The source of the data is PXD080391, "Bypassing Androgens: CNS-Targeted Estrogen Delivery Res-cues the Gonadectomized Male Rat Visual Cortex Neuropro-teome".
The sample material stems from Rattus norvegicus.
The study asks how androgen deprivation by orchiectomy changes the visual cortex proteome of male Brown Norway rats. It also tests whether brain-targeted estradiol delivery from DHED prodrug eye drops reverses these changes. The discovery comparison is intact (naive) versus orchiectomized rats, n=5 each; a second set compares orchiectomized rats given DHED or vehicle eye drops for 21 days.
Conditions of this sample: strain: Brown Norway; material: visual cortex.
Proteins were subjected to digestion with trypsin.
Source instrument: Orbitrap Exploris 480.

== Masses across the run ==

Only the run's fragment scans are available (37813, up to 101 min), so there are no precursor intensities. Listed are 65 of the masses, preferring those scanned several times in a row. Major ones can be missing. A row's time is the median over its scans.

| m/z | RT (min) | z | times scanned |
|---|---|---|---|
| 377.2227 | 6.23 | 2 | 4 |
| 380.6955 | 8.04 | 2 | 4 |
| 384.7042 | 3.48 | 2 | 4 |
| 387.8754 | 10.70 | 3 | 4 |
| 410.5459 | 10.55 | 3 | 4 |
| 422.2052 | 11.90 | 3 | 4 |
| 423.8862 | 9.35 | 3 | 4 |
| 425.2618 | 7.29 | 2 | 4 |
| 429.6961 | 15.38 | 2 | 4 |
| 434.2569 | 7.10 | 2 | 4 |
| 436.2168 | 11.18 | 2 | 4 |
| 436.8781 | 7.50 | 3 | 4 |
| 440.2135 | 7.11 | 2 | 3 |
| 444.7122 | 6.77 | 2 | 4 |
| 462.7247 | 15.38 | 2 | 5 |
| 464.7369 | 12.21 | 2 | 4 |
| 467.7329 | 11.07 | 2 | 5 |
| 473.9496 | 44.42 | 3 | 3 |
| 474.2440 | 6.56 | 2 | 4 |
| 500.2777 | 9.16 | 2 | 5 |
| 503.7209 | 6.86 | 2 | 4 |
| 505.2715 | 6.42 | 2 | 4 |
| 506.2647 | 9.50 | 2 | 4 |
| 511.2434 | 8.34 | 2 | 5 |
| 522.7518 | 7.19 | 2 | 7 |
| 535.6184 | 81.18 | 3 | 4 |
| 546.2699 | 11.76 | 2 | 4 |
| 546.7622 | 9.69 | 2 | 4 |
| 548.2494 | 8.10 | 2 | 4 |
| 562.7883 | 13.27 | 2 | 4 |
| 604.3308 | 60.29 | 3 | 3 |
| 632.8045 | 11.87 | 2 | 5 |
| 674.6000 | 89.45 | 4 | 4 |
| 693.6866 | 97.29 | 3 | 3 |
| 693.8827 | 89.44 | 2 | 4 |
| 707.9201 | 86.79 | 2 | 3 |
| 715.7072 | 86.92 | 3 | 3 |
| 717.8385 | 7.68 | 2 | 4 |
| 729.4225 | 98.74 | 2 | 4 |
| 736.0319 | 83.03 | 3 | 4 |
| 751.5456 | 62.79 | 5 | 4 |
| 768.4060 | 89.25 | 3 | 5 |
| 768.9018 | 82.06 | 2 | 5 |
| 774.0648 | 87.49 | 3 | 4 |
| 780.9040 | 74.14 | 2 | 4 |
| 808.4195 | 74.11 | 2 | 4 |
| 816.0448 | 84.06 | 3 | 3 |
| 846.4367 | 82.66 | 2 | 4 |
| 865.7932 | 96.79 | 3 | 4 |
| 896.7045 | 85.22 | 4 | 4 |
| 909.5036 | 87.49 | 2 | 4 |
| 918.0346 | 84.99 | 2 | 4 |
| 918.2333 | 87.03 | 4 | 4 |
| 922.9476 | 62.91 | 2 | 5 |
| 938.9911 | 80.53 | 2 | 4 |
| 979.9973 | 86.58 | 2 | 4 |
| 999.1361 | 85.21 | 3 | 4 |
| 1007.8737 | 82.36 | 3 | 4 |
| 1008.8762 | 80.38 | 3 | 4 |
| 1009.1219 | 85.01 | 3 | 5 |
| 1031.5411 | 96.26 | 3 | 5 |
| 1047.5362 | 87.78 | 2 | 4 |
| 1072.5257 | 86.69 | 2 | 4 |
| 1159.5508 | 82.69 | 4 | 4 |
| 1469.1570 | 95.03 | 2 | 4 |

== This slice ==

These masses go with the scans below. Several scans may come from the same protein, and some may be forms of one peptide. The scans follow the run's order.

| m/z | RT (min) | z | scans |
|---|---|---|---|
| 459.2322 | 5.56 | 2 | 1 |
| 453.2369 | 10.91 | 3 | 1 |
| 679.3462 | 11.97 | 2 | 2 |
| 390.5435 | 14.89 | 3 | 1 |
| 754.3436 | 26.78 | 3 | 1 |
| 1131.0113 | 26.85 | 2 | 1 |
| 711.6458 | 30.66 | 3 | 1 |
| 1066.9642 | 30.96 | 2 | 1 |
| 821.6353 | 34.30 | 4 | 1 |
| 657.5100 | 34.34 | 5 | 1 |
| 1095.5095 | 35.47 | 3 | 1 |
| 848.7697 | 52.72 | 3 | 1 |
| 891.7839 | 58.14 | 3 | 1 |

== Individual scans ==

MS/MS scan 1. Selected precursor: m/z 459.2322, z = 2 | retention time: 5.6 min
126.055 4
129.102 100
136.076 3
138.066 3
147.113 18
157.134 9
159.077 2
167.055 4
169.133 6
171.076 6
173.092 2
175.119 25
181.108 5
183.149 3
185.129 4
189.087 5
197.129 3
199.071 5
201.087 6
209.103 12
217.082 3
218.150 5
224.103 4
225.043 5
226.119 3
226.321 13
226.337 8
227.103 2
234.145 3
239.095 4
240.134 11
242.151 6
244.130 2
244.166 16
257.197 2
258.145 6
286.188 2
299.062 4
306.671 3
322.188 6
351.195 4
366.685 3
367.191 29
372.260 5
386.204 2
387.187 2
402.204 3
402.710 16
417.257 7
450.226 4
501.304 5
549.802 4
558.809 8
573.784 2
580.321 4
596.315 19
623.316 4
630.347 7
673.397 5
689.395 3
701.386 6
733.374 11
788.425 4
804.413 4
Best hit: ESAEEKPK (confidence 99%)
Fragment ions:
126.055 4 ?
129.102 100 y1-H2O
136.076 3 ?
138.066 3 ?
147.113 18 y1
157.134 9 ?
159.077 2 ?
167.055 4 ?
169.133 6 ?
171.076 6 ?
173.092 2 ?
175.119 25 ?
181.108 5 ?
183.149 3 ?
185.129 4 ?
189.087 5 a2
197.129 3 ?
199.071 5 b2-H2O
201.087 6 ?
209.103 12 ?
217.082 3 b2
218.150 5 ?
224.103 4 ?
225.043 5 ?
226.119 3 ?
226.321 13 ?
226.337 8 ?
227.103 2 ?
234.145 3 ?
239.095 4 ?
240.134 11 ?
242.151 6 y4-H2O²⁺
244.130 2 ?
244.166 16 y2
257.197 2 ?
258.145 6 ?
286.188 2 ?
299.062 4 ?
306.671 3 y5-H2O²⁺
322.188 6 ?
351.195 4 y6²⁺
366.685 3 ?
367.191 29 ?
372.260 5 y3
386.204 2 ?
387.187 2 ?
402.204 3 ?
402.710 16 ?
417.257 7 ?
450.226 4 precursor-H2O²⁺
501.304 5 y4
549.802 4 ?
558.809 8 ?
573.784 2 ?
580.321 4 ?
596.315 19 ?
623.316 4 ?
630.347 7 y5
673.397 5 ?
689.395 3 ?
701.386 6 y6
733.374 11 ?
788.425 4 ?
804.413 4 ?

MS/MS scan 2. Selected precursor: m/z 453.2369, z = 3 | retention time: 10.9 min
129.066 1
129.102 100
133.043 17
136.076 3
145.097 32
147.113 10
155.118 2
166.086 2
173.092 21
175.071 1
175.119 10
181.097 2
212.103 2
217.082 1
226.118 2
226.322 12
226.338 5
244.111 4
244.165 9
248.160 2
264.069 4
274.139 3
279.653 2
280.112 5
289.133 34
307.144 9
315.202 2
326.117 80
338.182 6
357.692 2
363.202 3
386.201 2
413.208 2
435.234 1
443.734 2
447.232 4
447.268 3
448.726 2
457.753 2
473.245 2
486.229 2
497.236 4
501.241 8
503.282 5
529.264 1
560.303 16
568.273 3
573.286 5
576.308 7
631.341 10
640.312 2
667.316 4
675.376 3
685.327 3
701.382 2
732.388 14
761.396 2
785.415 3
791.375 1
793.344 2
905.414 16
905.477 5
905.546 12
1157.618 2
Best hit: EADKAAAKEEAPK (confidence 90%)
Fragment ions:
129.066 1 ?
129.102 100 y1-H2O
133.043 17 ?
136.076 3 ?
145.097 32 ?
147.113 10 y1
155.118 2 ?
166.086 2 ?
173.092 21 a2
175.071 1 ?
175.119 10 ?
181.097 2 ?
212.103 2 ?
217.082 1 ?
226.118 2 ?
226.322 12 ?
226.338 5 ?
244.111 4 ?
244.165 9 y2
248.160 2 ?
264.069 4 ?
274.139 3 ?
279.653 2 ?
280.112 5 ?
289.133 34 ?
307.144 9 ?
315.202 2 y3
326.117 80 ?
338.182 6 ?
357.692 2 ?
363.202 3 ?
386.201 2 ?
413.208 2 ?
435.234 1 ?
443.734 2 ?
447.232 4 precursor-H2O³⁺
447.268 3 ?
448.726 2 b9-H2O²⁺
457.753 2 y9²⁺
473.245 2 ?
486.229 2 ?
497.236 4 b5-H2O
501.241 8 ?
503.282 5 ?
529.264 1 ?
560.303 16 ?
568.273 3 b6-H2O
573.286 5 y5
576.308 7 ?
631.341 10 ?
640.312 2 ?
667.316 4 ?
675.376 3 ?
685.327 3 ?
701.382 2 y6
732.388 14 ?
761.396 2 ?
785.415 3 b8
791.375 1 ?
793.344 2 ?
905.414 16 ?
905.477 5 ?
905.546 12 ?
1157.618 2 y11
Probably mixed in: TATAGPGTTK, charge 2, m/z 452.74; its peaks: 248.160 = y2, 274.139 = b3, 503.282 = y5, 560.303 = y6, 631.341 = y7, 732.388 = y8

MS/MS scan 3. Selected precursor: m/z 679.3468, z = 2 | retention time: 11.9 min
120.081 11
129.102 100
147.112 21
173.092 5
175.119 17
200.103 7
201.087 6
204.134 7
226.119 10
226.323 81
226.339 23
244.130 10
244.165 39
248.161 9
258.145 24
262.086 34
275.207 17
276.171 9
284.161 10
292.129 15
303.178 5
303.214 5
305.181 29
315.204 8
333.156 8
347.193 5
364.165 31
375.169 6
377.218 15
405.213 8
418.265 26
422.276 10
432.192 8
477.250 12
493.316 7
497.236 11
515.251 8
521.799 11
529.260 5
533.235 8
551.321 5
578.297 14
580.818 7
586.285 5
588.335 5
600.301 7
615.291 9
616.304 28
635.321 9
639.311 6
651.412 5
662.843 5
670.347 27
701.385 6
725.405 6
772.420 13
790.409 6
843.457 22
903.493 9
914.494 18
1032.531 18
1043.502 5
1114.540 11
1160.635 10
The same neutral mass as scan 2, at another charge. The peaks in common include scan 2's y1, y2, y3 and y6.
Best hit: EADKAAAKEEAPK (confidence 90%)
Fragment ions:
120.081 11 ?
129.102 100 y1-H2O
147.112 21 y1
173.092 5 a2
175.119 17 ?
200.103 7 ?
201.087 6 b2
204.134 7 ?
226.119 10 ?
226.323 81 ?
226.339 23 ?
244.130 10 ?
244.165 39 y2
248.161 9 ?
258.145 24 ?
262.086 34 ?
275.207 17 ?
276.171 9 ?
284.161 10 ?
292.129 15 ?
303.178 5 ?
303.214 5 ?
305.181 29 ?
315.204 8 y3
333.156 8 ?
347.193 5 ?
364.165 31 ?
375.169 6 ?
377.218 15 ?
405.213 8 ?
418.265 26 ?
422.276 10 ?
432.192 8 ?
477.250 12 ?
493.316 7 ?
497.236 11 b5-H2O
515.251 8 b5
521.799 11 y10²⁺
529.260 5 ?
533.235 8 ?
551.321 5 ?
578.297 14 ?
580.818 7 ?
586.285 5 b6
588.335 5 ?
600.301 7 ?
615.291 9 ?
616.304 28 ?
635.321 9 ?
639.311 6 b7-H2O
651.412 5 ?
662.843 5 ?
670.347 27 precursor-H2O²⁺
701.385 6 y6
725.405 6 ?
772.420 13 y7
790.409 6 ?
843.457 22 y8
903.493 9 ?
914.494 18 y9
1032.531 18 ?
1043.502 5 b10
1114.540 11 b11
1160.635 10 ?

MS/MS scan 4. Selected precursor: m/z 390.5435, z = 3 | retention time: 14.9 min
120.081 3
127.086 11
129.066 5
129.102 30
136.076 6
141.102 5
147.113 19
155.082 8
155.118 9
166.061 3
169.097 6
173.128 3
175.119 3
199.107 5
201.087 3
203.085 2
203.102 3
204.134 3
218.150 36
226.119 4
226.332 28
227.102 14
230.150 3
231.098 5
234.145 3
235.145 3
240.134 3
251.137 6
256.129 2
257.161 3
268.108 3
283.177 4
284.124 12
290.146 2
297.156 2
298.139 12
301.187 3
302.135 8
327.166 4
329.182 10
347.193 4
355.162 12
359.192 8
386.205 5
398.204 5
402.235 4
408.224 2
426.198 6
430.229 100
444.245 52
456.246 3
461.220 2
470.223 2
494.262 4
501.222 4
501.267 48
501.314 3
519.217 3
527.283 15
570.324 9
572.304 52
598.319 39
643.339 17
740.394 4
Best hit: KTEAPAAGPEAK (confidence 99%)
Fragment ions:
120.081 3 ?
127.086 11 internal GP-CO
129.066 5 internal AG
129.102 30 y1-H2O
136.076 6 ?
141.102 5 internal AP-CO
147.113 19 y1
155.082 8 internal GP
155.118 9 ?
166.061 3 ?
169.097 6 internal AP
173.128 3 ?
175.119 3 ?
199.107 5 internal PE-CO
201.087 3 internal EA
203.085 2 ?
203.102 3 internal TE-CO
204.134 3 ?
218.150 36 y2
226.119 4 internal AGP
226.332 28 ?
227.102 14 internal PE
230.150 3 b2
231.098 5 internal TE
234.145 3 ?
235.145 3 ?
240.134 3 internal APA
251.137 6 y5²⁺
256.129 2 ?
257.161 3 ?
268.108 3 ?
283.177 4 ?
284.124 12 internal GPE
290.146 2 ?
297.156 2 internal PAAG
298.139 12 internal EAP
301.187 3 ?
302.135 8 internal TEA
327.166 4 ?
329.182 10 y3-H2O
347.193 4 y3
355.162 12 internal AGPE
359.192 8 b3
386.205 5 ?
398.204 5 ?
402.235 4 a4
408.224 2 ?
426.198 6 ?
430.229 100 b4
444.245 52 y4
456.246 3 ?
461.220 2 ?
470.223 2 ?
494.262 4 ?
501.222 4 ?
501.267 48 y5
501.314 3 ?
519.217 3 ?
527.283 15 b5
570.324 9 a6
572.304 52 y6
598.319 39 b6
643.339 17 y7
740.394 4 y8

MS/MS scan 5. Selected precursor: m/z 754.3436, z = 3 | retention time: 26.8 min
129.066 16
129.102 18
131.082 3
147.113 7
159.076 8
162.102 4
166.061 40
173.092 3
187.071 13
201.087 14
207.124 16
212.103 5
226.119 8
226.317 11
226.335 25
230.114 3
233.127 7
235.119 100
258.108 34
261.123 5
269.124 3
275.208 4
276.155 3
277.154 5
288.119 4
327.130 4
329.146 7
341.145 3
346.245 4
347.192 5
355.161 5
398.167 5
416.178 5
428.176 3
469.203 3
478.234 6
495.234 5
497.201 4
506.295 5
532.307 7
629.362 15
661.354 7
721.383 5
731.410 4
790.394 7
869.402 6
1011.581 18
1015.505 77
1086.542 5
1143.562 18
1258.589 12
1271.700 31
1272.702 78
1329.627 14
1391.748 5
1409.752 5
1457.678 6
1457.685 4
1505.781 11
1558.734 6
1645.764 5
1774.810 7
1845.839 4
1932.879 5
Best hit: AGEASAESTGAADGAPQEEGEAKK (confidence 99%)
Fragment ions:
129.066 16 b2
129.102 18 y1-H2O
131.082 3 ?
147.113 7 y1
159.076 8 ?
162.102 4 ?
166.061 40 ?
173.092 3 ?
187.071 13 ?
201.087 14 ?
207.124 16 ?
212.103 5 ?
226.119 8 internal GAP
226.317 11 ?
226.335 25 ?
230.114 3 a3
233.127 7 ?
235.119 100 ?
258.108 34 b3
261.123 5 ?
269.124 3 ?
275.208 4 y2
276.155 3 ?
277.154 5 ?
288.119 4 internal EAS
327.130 4 ?
329.146 7 b4
341.145 3 internal DGAP
346.245 4 y3
347.192 5 ?
355.161 5 internal PQE
398.167 5 b5-H2O
416.178 5 b5
428.176 3 ?
469.203 3 b6-H2O
478.234 6 ?
495.234 5 ?
497.201 4 ?
506.295 5 ?
532.307 7 y5
629.362 15 ?
661.354 7 y6
721.383 5 ?
731.410 4 ?
790.394 7 y7
869.402 6 ?
1011.581 18 ?
1015.505 77 y9
1086.542 5 y10
1143.562 18 y11
1258.589 12 y12
1271.700 31 ?
1272.702 78 ?
1329.627 14 y13
1391.748 5 ?
1409.752 5 ?
1457.678 6 ?
1457.685 4 y15
1505.781 11 ?
1558.734 6 y16
1645.764 5 y17
1774.810 7 y18
1845.839 4 y19
1932.879 5 y20
Probably mixed in: PHPYPALTPEQKK, charge 2, m/z 753.41; its peaks: 235.119 = b2, 495.234 = b4, 629.362 = y5, 1011.581 = y9, 1271.700 = y11

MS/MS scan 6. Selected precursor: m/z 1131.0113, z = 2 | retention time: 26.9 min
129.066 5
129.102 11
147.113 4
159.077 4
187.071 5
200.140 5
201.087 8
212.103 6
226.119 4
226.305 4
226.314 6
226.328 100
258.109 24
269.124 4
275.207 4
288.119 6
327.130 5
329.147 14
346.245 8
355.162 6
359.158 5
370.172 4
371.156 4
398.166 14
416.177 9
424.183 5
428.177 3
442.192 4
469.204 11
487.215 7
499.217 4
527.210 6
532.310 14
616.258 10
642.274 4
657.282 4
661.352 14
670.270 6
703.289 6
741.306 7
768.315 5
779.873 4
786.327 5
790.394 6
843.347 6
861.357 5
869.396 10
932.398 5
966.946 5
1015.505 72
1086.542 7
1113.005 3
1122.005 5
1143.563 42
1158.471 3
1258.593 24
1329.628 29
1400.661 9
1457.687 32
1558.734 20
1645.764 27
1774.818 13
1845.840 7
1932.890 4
Same neutral mass as scan 5, at another charge and at about the same time. Shared peaks include that scan's y12, y13, y15, y16, y17, y18, y19 and y20.
Best hit: AGEASAESTGAADGAPQEEGEAKK (confidence 99%)
Fragment ions:
129.066 5 b2
129.102 11 y1-H2O
147.113 4 y1
159.077 4 internal AS
187.071 5 internal GE
200.140 5 internal AK
201.087 8 internal EA
212.103 6 ?
226.119 4 internal PQ
226.305 4 ?
226.314 6 ?
226.328 100 ?
258.109 24 b3
269.124 4 ?
275.207 4 y2
288.119 6 internal EAS
327.130 5 ?
329.147 14 b4
346.245 8 y3
355.162 6 internal PQE
359.158 5 internal EASA
370.172 4 ?
371.156 4 ?
398.166 14 b5-H2O
416.177 9 b5
424.183 5 ?
428.177 3 ?
442.192 4 ?
469.204 11 b6-H2O
487.215 7 b6
499.217 4 ?
527.210 6 ?
532.310 14 y5
616.258 10 b7
642.274 4 ?
657.282 4 ?
661.352 14 y6
670.270 6 internal PQEEGE
703.289 6 b8
741.306 7 ?
768.315 5 ?
779.873 4 y16²⁺
786.327 5 b9-H2O
790.394 6 y7
843.347 6 b10-H2O
861.357 5 b10
869.396 10 ?
932.398 5 b11
966.946 5 y20²⁺
1015.505 72 y9
1086.542 7 y10
1113.005 3 ?
1122.005 5 precursor-H2O²⁺
1143.563 42 y11
1158.471 3 ?
1258.593 24 y12
1329.628 29 y13
1400.661 9 y14
1457.687 32 y15
1558.734 20 y16
1645.764 27 y17
1774.818 13 y18
1845.840 7 y19
1932.890 4 y20

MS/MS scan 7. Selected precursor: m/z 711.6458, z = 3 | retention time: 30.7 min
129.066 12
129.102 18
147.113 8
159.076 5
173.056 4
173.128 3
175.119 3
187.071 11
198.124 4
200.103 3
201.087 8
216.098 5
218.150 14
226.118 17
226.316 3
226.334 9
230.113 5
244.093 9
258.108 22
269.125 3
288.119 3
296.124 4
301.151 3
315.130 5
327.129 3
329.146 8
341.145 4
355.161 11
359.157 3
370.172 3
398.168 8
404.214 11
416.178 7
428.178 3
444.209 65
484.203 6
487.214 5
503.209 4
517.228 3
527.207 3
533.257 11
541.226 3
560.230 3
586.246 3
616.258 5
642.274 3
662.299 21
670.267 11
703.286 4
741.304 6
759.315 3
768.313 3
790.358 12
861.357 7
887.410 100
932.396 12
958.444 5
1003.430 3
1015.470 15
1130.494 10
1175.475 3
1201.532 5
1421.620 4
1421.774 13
Compared with scan 6, the neutral mass is about 128.09 Da lighter. The peaks in common include that scan's b4, b5, b6, b7, b8, b10, b11 and y1. Moved by the same mass: that scan's y3 to 218.150 (y2 here), y5 to 404.214 (y4 here), y6 to 533.257 (y5 here), y7 to 662.299 (y6 here), y9 to 887.410 (y8 here).
Best hit: AGEASAESTGAADGAPQEEGEAK (confidence 99%)
Fragment ions:
129.066 12 b2
129.102 18 y1-H2O
147.113 8 y1
159.076 5 internal AS
173.056 4 internal DG
173.128 3 ?
175.119 3 ?
187.071 11 internal GE
198.124 4 internal PQ-CO
200.103 3 internal GAA
201.087 8 internal EA
216.098 5 ?
218.150 14 y2
226.118 17 internal PQ
226.316 3 ?
226.334 9 ?
230.113 5 a3
244.093 9 internal ADG
258.108 22 b3
269.125 3 ?
288.119 3 internal EAS
296.124 4 ?
301.151 3 a4
315.130 5 internal GAAD
327.129 3 ?
329.146 8 b4
341.145 4 internal DGAP
355.161 11 internal PQE
359.157 3 internal EASA
370.172 3 ?
398.168 8 b5-H2O
404.214 11 y4
416.178 7 b5
428.178 3 ?
444.209 65 y8²⁺
484.203 6 internal PQEE
487.214 5 b6
503.209 4 ?
517.228 3 ?
527.207 3 ?
533.257 11 y5
541.226 3 internal PQEEG
560.230 3 ?
586.246 3 ?
616.258 5 b7
642.274 3 ?
662.299 21 y6
670.267 11 internal PQEEGE
703.286 4 b8
741.304 6 ?
759.315 3 ?
768.313 3 ?
790.358 12 y7
861.357 7 b10
887.410 100 y8
932.396 12 b11
958.444 5 y9
1003.430 3 b12
1015.470 15 y10
1130.494 10 y11
1175.475 3 b14
1201.532 5 y12
1421.620 4 ?
1421.774 13 ?

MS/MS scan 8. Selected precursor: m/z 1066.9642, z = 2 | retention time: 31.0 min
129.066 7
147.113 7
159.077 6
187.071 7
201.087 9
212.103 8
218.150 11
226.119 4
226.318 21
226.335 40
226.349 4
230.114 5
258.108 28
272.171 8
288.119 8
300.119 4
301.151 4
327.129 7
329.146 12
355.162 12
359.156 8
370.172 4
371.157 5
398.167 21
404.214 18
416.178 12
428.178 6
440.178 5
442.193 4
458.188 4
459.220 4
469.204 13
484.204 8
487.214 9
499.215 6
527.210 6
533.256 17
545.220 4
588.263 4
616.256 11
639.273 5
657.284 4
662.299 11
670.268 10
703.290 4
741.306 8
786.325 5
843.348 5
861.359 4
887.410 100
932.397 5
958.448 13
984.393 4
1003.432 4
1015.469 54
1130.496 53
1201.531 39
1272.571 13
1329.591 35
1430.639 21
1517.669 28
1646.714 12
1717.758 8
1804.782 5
The same neutral mass as scan 7, at another charge and at about the same time. Shared peaks include scan 7's y4, y5, y6, y8, y9, y10, y11 and y12.
Best hit: AGEASAESTGAADGAPQEEGEAK (confidence 99%)
Fragment ions:
129.066 7 b2
147.113 7 y1
159.077 6 internal AS
187.071 7 internal GE
201.087 9 internal EA
212.103 8 ?
218.150 11 y2
226.119 4 internal PQ
226.318 21 ?
226.335 40 ?
226.349 4 ?
230.114 5 a3
258.108 28 b3
272.171 8 ?
288.119 8 internal EAS
300.119 4 ?
301.151 4 a4
327.129 7 ?
329.146 12 b4
355.162 12 internal PQE
359.156 8 internal EASA
370.172 4 ?
371.157 5 ?
398.167 21 b5-H2O
404.214 18 y4
416.178 12 b5
428.178 6 ?
440.178 5 ?
442.193 4 ?
458.188 4 ?
459.220 4 a6
469.204 13 b6-H2O
484.204 8 internal PQEE
487.214 9 b6
499.215 6 ?
527.210 6 ?
533.256 17 y5
545.220 4 ?
588.263 4 a7
616.256 11 b7
639.273 5 ?
657.284 4 ?
662.299 11 y6
670.268 10 internal PQEEGE
703.290 4 b8
741.306 8 ?
786.325 5 b9-H2O
843.348 5 b10-H2O
861.359 4 b10
887.410 100 y8
932.397 5 b11
958.448 13 y9
984.393 4 ?
1003.432 4 b12
1015.469 54 y10
1130.496 53 y11
1201.531 39 y12
1272.571 13 y13
1329.591 35 y14
1430.639 21 y15
1517.669 28 y16
1646.714 12 y17
1717.758 8 y18
1804.782 5 y19

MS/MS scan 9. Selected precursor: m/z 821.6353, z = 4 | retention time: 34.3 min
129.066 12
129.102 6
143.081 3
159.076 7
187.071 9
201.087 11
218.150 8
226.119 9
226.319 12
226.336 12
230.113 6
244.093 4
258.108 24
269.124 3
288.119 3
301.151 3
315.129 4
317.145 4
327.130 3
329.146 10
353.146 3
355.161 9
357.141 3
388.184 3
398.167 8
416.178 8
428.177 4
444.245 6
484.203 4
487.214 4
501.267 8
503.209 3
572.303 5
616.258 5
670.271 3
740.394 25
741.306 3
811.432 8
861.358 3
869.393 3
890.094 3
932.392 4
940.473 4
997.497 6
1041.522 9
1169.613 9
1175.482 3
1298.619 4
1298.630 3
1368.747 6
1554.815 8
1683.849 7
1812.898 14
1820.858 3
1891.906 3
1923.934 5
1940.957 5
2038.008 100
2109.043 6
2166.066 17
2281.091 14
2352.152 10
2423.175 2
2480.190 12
Against scan 5, the neutral mass is about 1022.50 Da heavier. Recurring here: scan 5's b2, b3, b4 and b5. Moved by the same mass: that scan's y1 to 1169.613 (y12 here), y3 to 1368.747 (y14 here), y5 to 1554.815 (y16 here), y6 to 1683.849 (y17 here), y7 to 1812.898 (y18 here).
Best hit: AGEASAESTGAADGAPQEEGEAKKTEAPAAGPEAK (confidence 99%)
Fragment ions:
129.066 12 b2
129.102 6 y1-H2O
143.081 3 internal AA
159.076 7 internal AS
187.071 9 internal GE
201.087 11 internal EA
218.150 8 y2
226.119 9 internal PQ
226.319 12 ?
226.336 12 ?
230.113 6 a3
244.093 4 internal ADG
258.108 24 b3
269.124 3 ?
288.119 3 internal EAS
301.151 3 a4
315.129 4 internal GAAD
317.145 4 internal STGA
327.130 3 ?
329.146 10 b4
353.146 3 ?
355.161 9 internal PQE
357.141 3 ?
388.184 3 a5
398.167 8 b5-H2O
416.178 8 b5
428.177 4 ?
444.245 6 y4
484.203 4 internal PQEE
487.214 4 b6
501.267 8 y5
503.209 3 ?
572.303 5 y6
616.258 5 b7
670.271 3 internal PQEEGE
740.394 25 y8
741.306 3 ?
811.432 8 y9
861.358 3 b10
869.393 3 ?
890.094 3 y28³⁺
932.392 4 b11
940.473 4 y10
997.497 6 ?
1041.522 9 y11
1169.613 9 y12
1175.482 3 b14
1298.619 4 ?
1298.630 3 ?
1368.747 6 y14
1554.815 8 y16
1683.849 7 y17
1812.898 14 y18
1820.858 3 ?
1891.906 3 ?
1923.934 5 y19-NH3
1940.957 5 y19
2038.008 100 y20
2109.043 6 y21
2166.066 17 y22
2281.091 14 y23
2352.152 10 ?
2423.175 2 y25
2480.190 12 y26

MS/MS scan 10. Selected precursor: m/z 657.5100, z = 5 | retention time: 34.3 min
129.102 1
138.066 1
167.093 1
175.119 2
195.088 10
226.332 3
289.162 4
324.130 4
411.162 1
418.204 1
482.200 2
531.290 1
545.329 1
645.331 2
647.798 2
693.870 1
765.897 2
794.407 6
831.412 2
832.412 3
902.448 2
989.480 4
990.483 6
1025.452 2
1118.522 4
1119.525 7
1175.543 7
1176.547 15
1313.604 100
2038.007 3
Best hit: AGEASAESTGAADGAPQEEGEAKKTEAPAAGPEAK (confidence 60%)
Fragment ions:
129.102 1 y1-H2O
138.066 1 ?
167.093 1 ?
175.119 2 ?
195.088 10 ?
226.332 3 ?
289.162 4 ?
324.130 4 ?
411.162 1 ?
418.204 1 ?
482.200 2 ?
531.290 1 ?
545.329 1 ?
645.331 2 ?
647.798 2 ?
693.870 1 ?
765.897 2 ?
794.407 6 y9-NH3
831.412 2 ?
832.412 3 ?
902.448 2 ?
989.480 4 ?
990.483 6 ?
1025.452 2 ?
1118.522 4 ?
1119.525 7 ?
1175.543 7 ?
1176.547 15 y24²⁺
1313.604 100 ?
2038.007 3 y20
Probably mixed in: HGESAWNLENR, charge 2, m/z 656.80; its peaks: 175.119 = y1, 195.088 = b2, 289.162 = y2, 324.130 = b3, 411.162 = b4, 418.204 = y3, 482.200 = b5, 531.290 = y4, 645.331 = y5, 831.412 = y6, 902.448 = y7, 989.480 = y8, 1118.522 = y9, 1175.543 = y10

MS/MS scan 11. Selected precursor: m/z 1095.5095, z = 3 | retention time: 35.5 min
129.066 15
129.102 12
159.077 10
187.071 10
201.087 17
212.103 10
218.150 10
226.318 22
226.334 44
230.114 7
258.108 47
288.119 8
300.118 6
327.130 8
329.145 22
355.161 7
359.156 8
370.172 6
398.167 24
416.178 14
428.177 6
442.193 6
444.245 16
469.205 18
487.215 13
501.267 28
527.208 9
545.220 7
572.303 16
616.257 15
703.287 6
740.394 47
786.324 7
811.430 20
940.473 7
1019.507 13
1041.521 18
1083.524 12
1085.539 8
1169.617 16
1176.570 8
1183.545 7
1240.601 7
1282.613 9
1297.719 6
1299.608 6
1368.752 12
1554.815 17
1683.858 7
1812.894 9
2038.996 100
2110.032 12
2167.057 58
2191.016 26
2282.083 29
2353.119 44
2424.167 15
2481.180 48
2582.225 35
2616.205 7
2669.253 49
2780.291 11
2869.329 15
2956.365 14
Best hit: AGEASAESTGAADGAPQEEGEAKKTEAPAAGPEAK isolated at M+1 (confidence 90%)
Fragment ions:
129.066 15 b2
129.102 12 y1-H2O
159.077 10 internal AS
187.071 10 internal GE
201.087 17 internal EA
212.103 10 ?
218.150 10 y2
226.318 22 ?
226.334 44 ?
230.114 7 a3
258.108 47 b3
288.119 8 internal EAS
300.118 6 ?
327.130 8 ?
329.145 22 b4
355.161 7 internal PQE
359.156 8 internal EASA
370.172 6 ?
398.167 24 b5-H2O
416.178 14 b5
428.177 6 ?
442.193 6 ?
444.245 16 y4
469.205 18 b6-H2O
487.215 13 b6
501.267 28 y5
527.208 9 ?
545.220 7 ?
572.303 16 y6
616.257 15 b7
703.287 6 b8
740.394 47 y8
786.324 7 b9-H2O
811.430 20 y9
940.473 7 y10
1019.507 13 y20²⁺
1041.521 18 y11
1083.524 12 ?
1085.539 8 ?
1169.617 16 y12
1176.570 8 y24²⁺
1183.545 7 ?
1240.601 7 y26²⁺
1282.613 9 y27-NH3²⁺
1297.719 6 y13
1299.608 6 ?
1368.752 12 y14
1554.815 17 y16
1683.858 7 y17
1812.894 9 y18
2038.996 100 ?
2110.032 12 ?
2167.057 58 ?
2191.016 26 ?
2282.083 29 ?
2353.119 44 ?
2424.167 15 ?
2481.180 48 ?
2582.225 35 ?
2616.205 7 ?
2669.253 49 ?
2780.291 11 y29-NH3
2869.329 15 ?
2956.365 14 ?

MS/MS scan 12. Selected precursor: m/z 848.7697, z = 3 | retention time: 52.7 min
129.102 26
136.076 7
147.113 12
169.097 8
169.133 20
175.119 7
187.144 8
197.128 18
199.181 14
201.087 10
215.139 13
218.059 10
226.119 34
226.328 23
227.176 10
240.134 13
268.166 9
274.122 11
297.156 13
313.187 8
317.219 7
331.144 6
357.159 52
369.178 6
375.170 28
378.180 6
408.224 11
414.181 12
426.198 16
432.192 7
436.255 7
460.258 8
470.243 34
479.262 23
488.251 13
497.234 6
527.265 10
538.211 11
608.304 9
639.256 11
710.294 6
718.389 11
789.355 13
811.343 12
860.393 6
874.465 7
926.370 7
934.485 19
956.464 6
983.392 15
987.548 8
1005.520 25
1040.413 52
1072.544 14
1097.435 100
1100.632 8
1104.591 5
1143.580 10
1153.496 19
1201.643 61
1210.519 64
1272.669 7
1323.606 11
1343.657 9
Best hit: APAPAAPAAEPQAEAPVASSEQSVAVK (confidence 99%)
Fragment ions:
129.102 26 y1-H2O
136.076 7 ?
147.113 12 y1
169.097 8 b2
169.133 20 ?
175.119 7 ?
187.144 8 ?
197.128 18 ?
199.181 14 ?
201.087 10 ?
215.139 13 ?
218.059 10 ?
226.119 34 ?
226.328 23 ?
227.176 10 ?
240.134 13 b3
268.166 9 internal APV
274.122 11 ?
297.156 13 internal PQA
313.187 8 ?
317.219 7 y3
331.144 6 ?
357.159 52 ?
369.178 6 internal PAAE
375.170 28 ?
378.180 6 ?
408.224 11 b5
414.181 12 ?
426.198 16 internal AEPQ
432.192 7 ?
436.255 7 ?
460.258 8 ?
470.243 34 ?
479.262 23 b6
488.251 13 ?
497.234 6 internal PQAEA
527.265 10 ?
538.211 11 ?
608.304 9 ?
639.256 11 ?
710.294 6 ?
718.389 11 b9
789.355 13 ?
811.343 12 ?
860.393 6 ?
874.465 7 ?
926.370 7 ?
934.485 19 y9
956.464 6 ?
983.392 15 ?
987.548 8 ?
1005.520 25 y10
1040.413 52 ?
1072.544 14 b12
1097.435 100 ?
1100.632 8 ?
1104.591 5 y11
1143.580 10 b13
1153.496 19 ?
1201.643 61 y12
1210.519 64 ?
1272.669 7 y13
1323.606 11 ?
1343.657 9 b15

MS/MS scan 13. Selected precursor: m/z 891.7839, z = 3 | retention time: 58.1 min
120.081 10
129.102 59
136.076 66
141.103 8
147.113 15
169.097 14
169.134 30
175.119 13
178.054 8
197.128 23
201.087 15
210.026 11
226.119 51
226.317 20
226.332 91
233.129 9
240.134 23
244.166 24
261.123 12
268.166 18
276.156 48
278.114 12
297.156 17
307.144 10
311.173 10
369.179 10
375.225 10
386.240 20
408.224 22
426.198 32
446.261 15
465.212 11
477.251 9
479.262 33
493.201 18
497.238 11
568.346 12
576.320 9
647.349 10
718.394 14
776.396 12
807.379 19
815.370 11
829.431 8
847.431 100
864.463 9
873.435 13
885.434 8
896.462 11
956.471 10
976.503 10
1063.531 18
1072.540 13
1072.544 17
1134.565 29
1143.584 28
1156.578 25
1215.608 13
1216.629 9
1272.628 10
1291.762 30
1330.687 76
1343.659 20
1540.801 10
Relative to scan 12, the neutral mass is about 129.04 Da heavier. Recurring here: scan 12's b2, b3, b5, b6, b9, b12, b13 and b15. Shifted by that mass: that scan's y1 to 276.156 (y2 here), y3 to 446.261 (y4 here), y9 to 1063.531 (y10 here), y10 to 1134.565 (y11 here), y12 to 1330.687 (y13 here).
Best hit: APAPAAPAAEPQAEAPVASSEQSVAVKE (confidence 98%)
Fragment ions:
120.081 10 ?
129.102 59 ?
136.076 66 ?
141.103 8 a2
147.113 15 ?
169.097 14 b2
169.134 30 ?
175.119 13 ?
178.054 8 ?
197.128 23 ?
201.087 15 ?
210.026 11 ?
226.119 51 ?
226.317 20 ?
226.332 91 ?
233.129 9 ?
240.134 23 b3
244.166 24 ?
261.123 12 ?
268.166 18 internal APV
276.156 48 y2
278.114 12 ?
297.156 17 internal PQA
307.144 10 ?
311.173 10 internal APAA
369.179 10 internal PAAE
375.225 10 y3
386.240 20 ?
408.224 22 b5
426.198 32 internal AEPQ
446.261 15 y4
465.212 11 ?
477.251 9 ?
479.262 33 b6
493.201 18 ?
497.238 11 internal PQAEA
568.346 12 ?
576.320 9 b7
647.349 10 b8
718.394 14 b9
776.396 12 ?
807.379 19 ?
815.370 11 ?
829.431 8 ?
847.431 100 b10
864.463 9 ?
873.435 13 ?
885.434 8 ?
896.462 11 ?
956.471 10 ?
976.503 10 y9
1063.531 18 y10
1072.540 13 ?
1072.544 17 b12
1134.565 29 y11
1143.584 28 b13
1156.578 25 ?
1215.608 13 ?
1216.629 9 ?
1272.628 10 b14
1291.762 30 ?
1330.687 76 y13
1343.659 20 b15
1540.801 10 ?

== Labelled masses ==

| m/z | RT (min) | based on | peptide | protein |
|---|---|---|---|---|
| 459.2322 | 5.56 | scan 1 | ESAEEKPK | Basp1 |
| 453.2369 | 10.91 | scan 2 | EADKAAAKEEAPK | Basp1 |
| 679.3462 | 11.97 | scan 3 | EADKAAAKEEAPK | Basp1 |
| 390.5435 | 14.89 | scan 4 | KTEAPAAGPEAK | Basp1 |
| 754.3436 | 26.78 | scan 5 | AGEASAESTGAADGAPQEEGEAKK | Basp1 |
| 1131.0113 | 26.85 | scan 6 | AGEASAESTGAADGAPQEEGEAKK | Basp1 |
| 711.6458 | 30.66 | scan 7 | AGEASAESTGAADGAPQEEGEAK | Basp1 |
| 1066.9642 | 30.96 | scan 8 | AGEASAESTGAADGAPQEEGEAK | Basp1 |
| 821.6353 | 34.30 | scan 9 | AGEASAESTGAADGAPQEEGEAKKTEAPAAGPEAK | Basp1 |
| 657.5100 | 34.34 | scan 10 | AGEASAESTGAADGAPQEEGEAKKTEAPAAGPEAK (uncertain) | Basp1, if the peptide is right |
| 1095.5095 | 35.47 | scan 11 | AGEASAESTGAADGAPQEEGEAKKTEAPAAGPEAK isolated at M+1 | Basp1 |
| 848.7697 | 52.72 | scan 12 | APAPAAPAAEPQAEAPVASSEQSVAVK | Basp1 |
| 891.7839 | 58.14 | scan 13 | APAPAAPAAEPQAEAPVASSEQSVAVKE | Basp1 |

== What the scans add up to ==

- Scans 1, 2, 3, 4, 5, 6, 7, 8, 9, 11, 12 and 13: 8 peptides of Brain acid soluble protein 1 (Basp1, Q05175). These scans cover residues 53-60, 73-85, 123-157 and 193-220 of its 220 residues. Scan 10 may belong here too.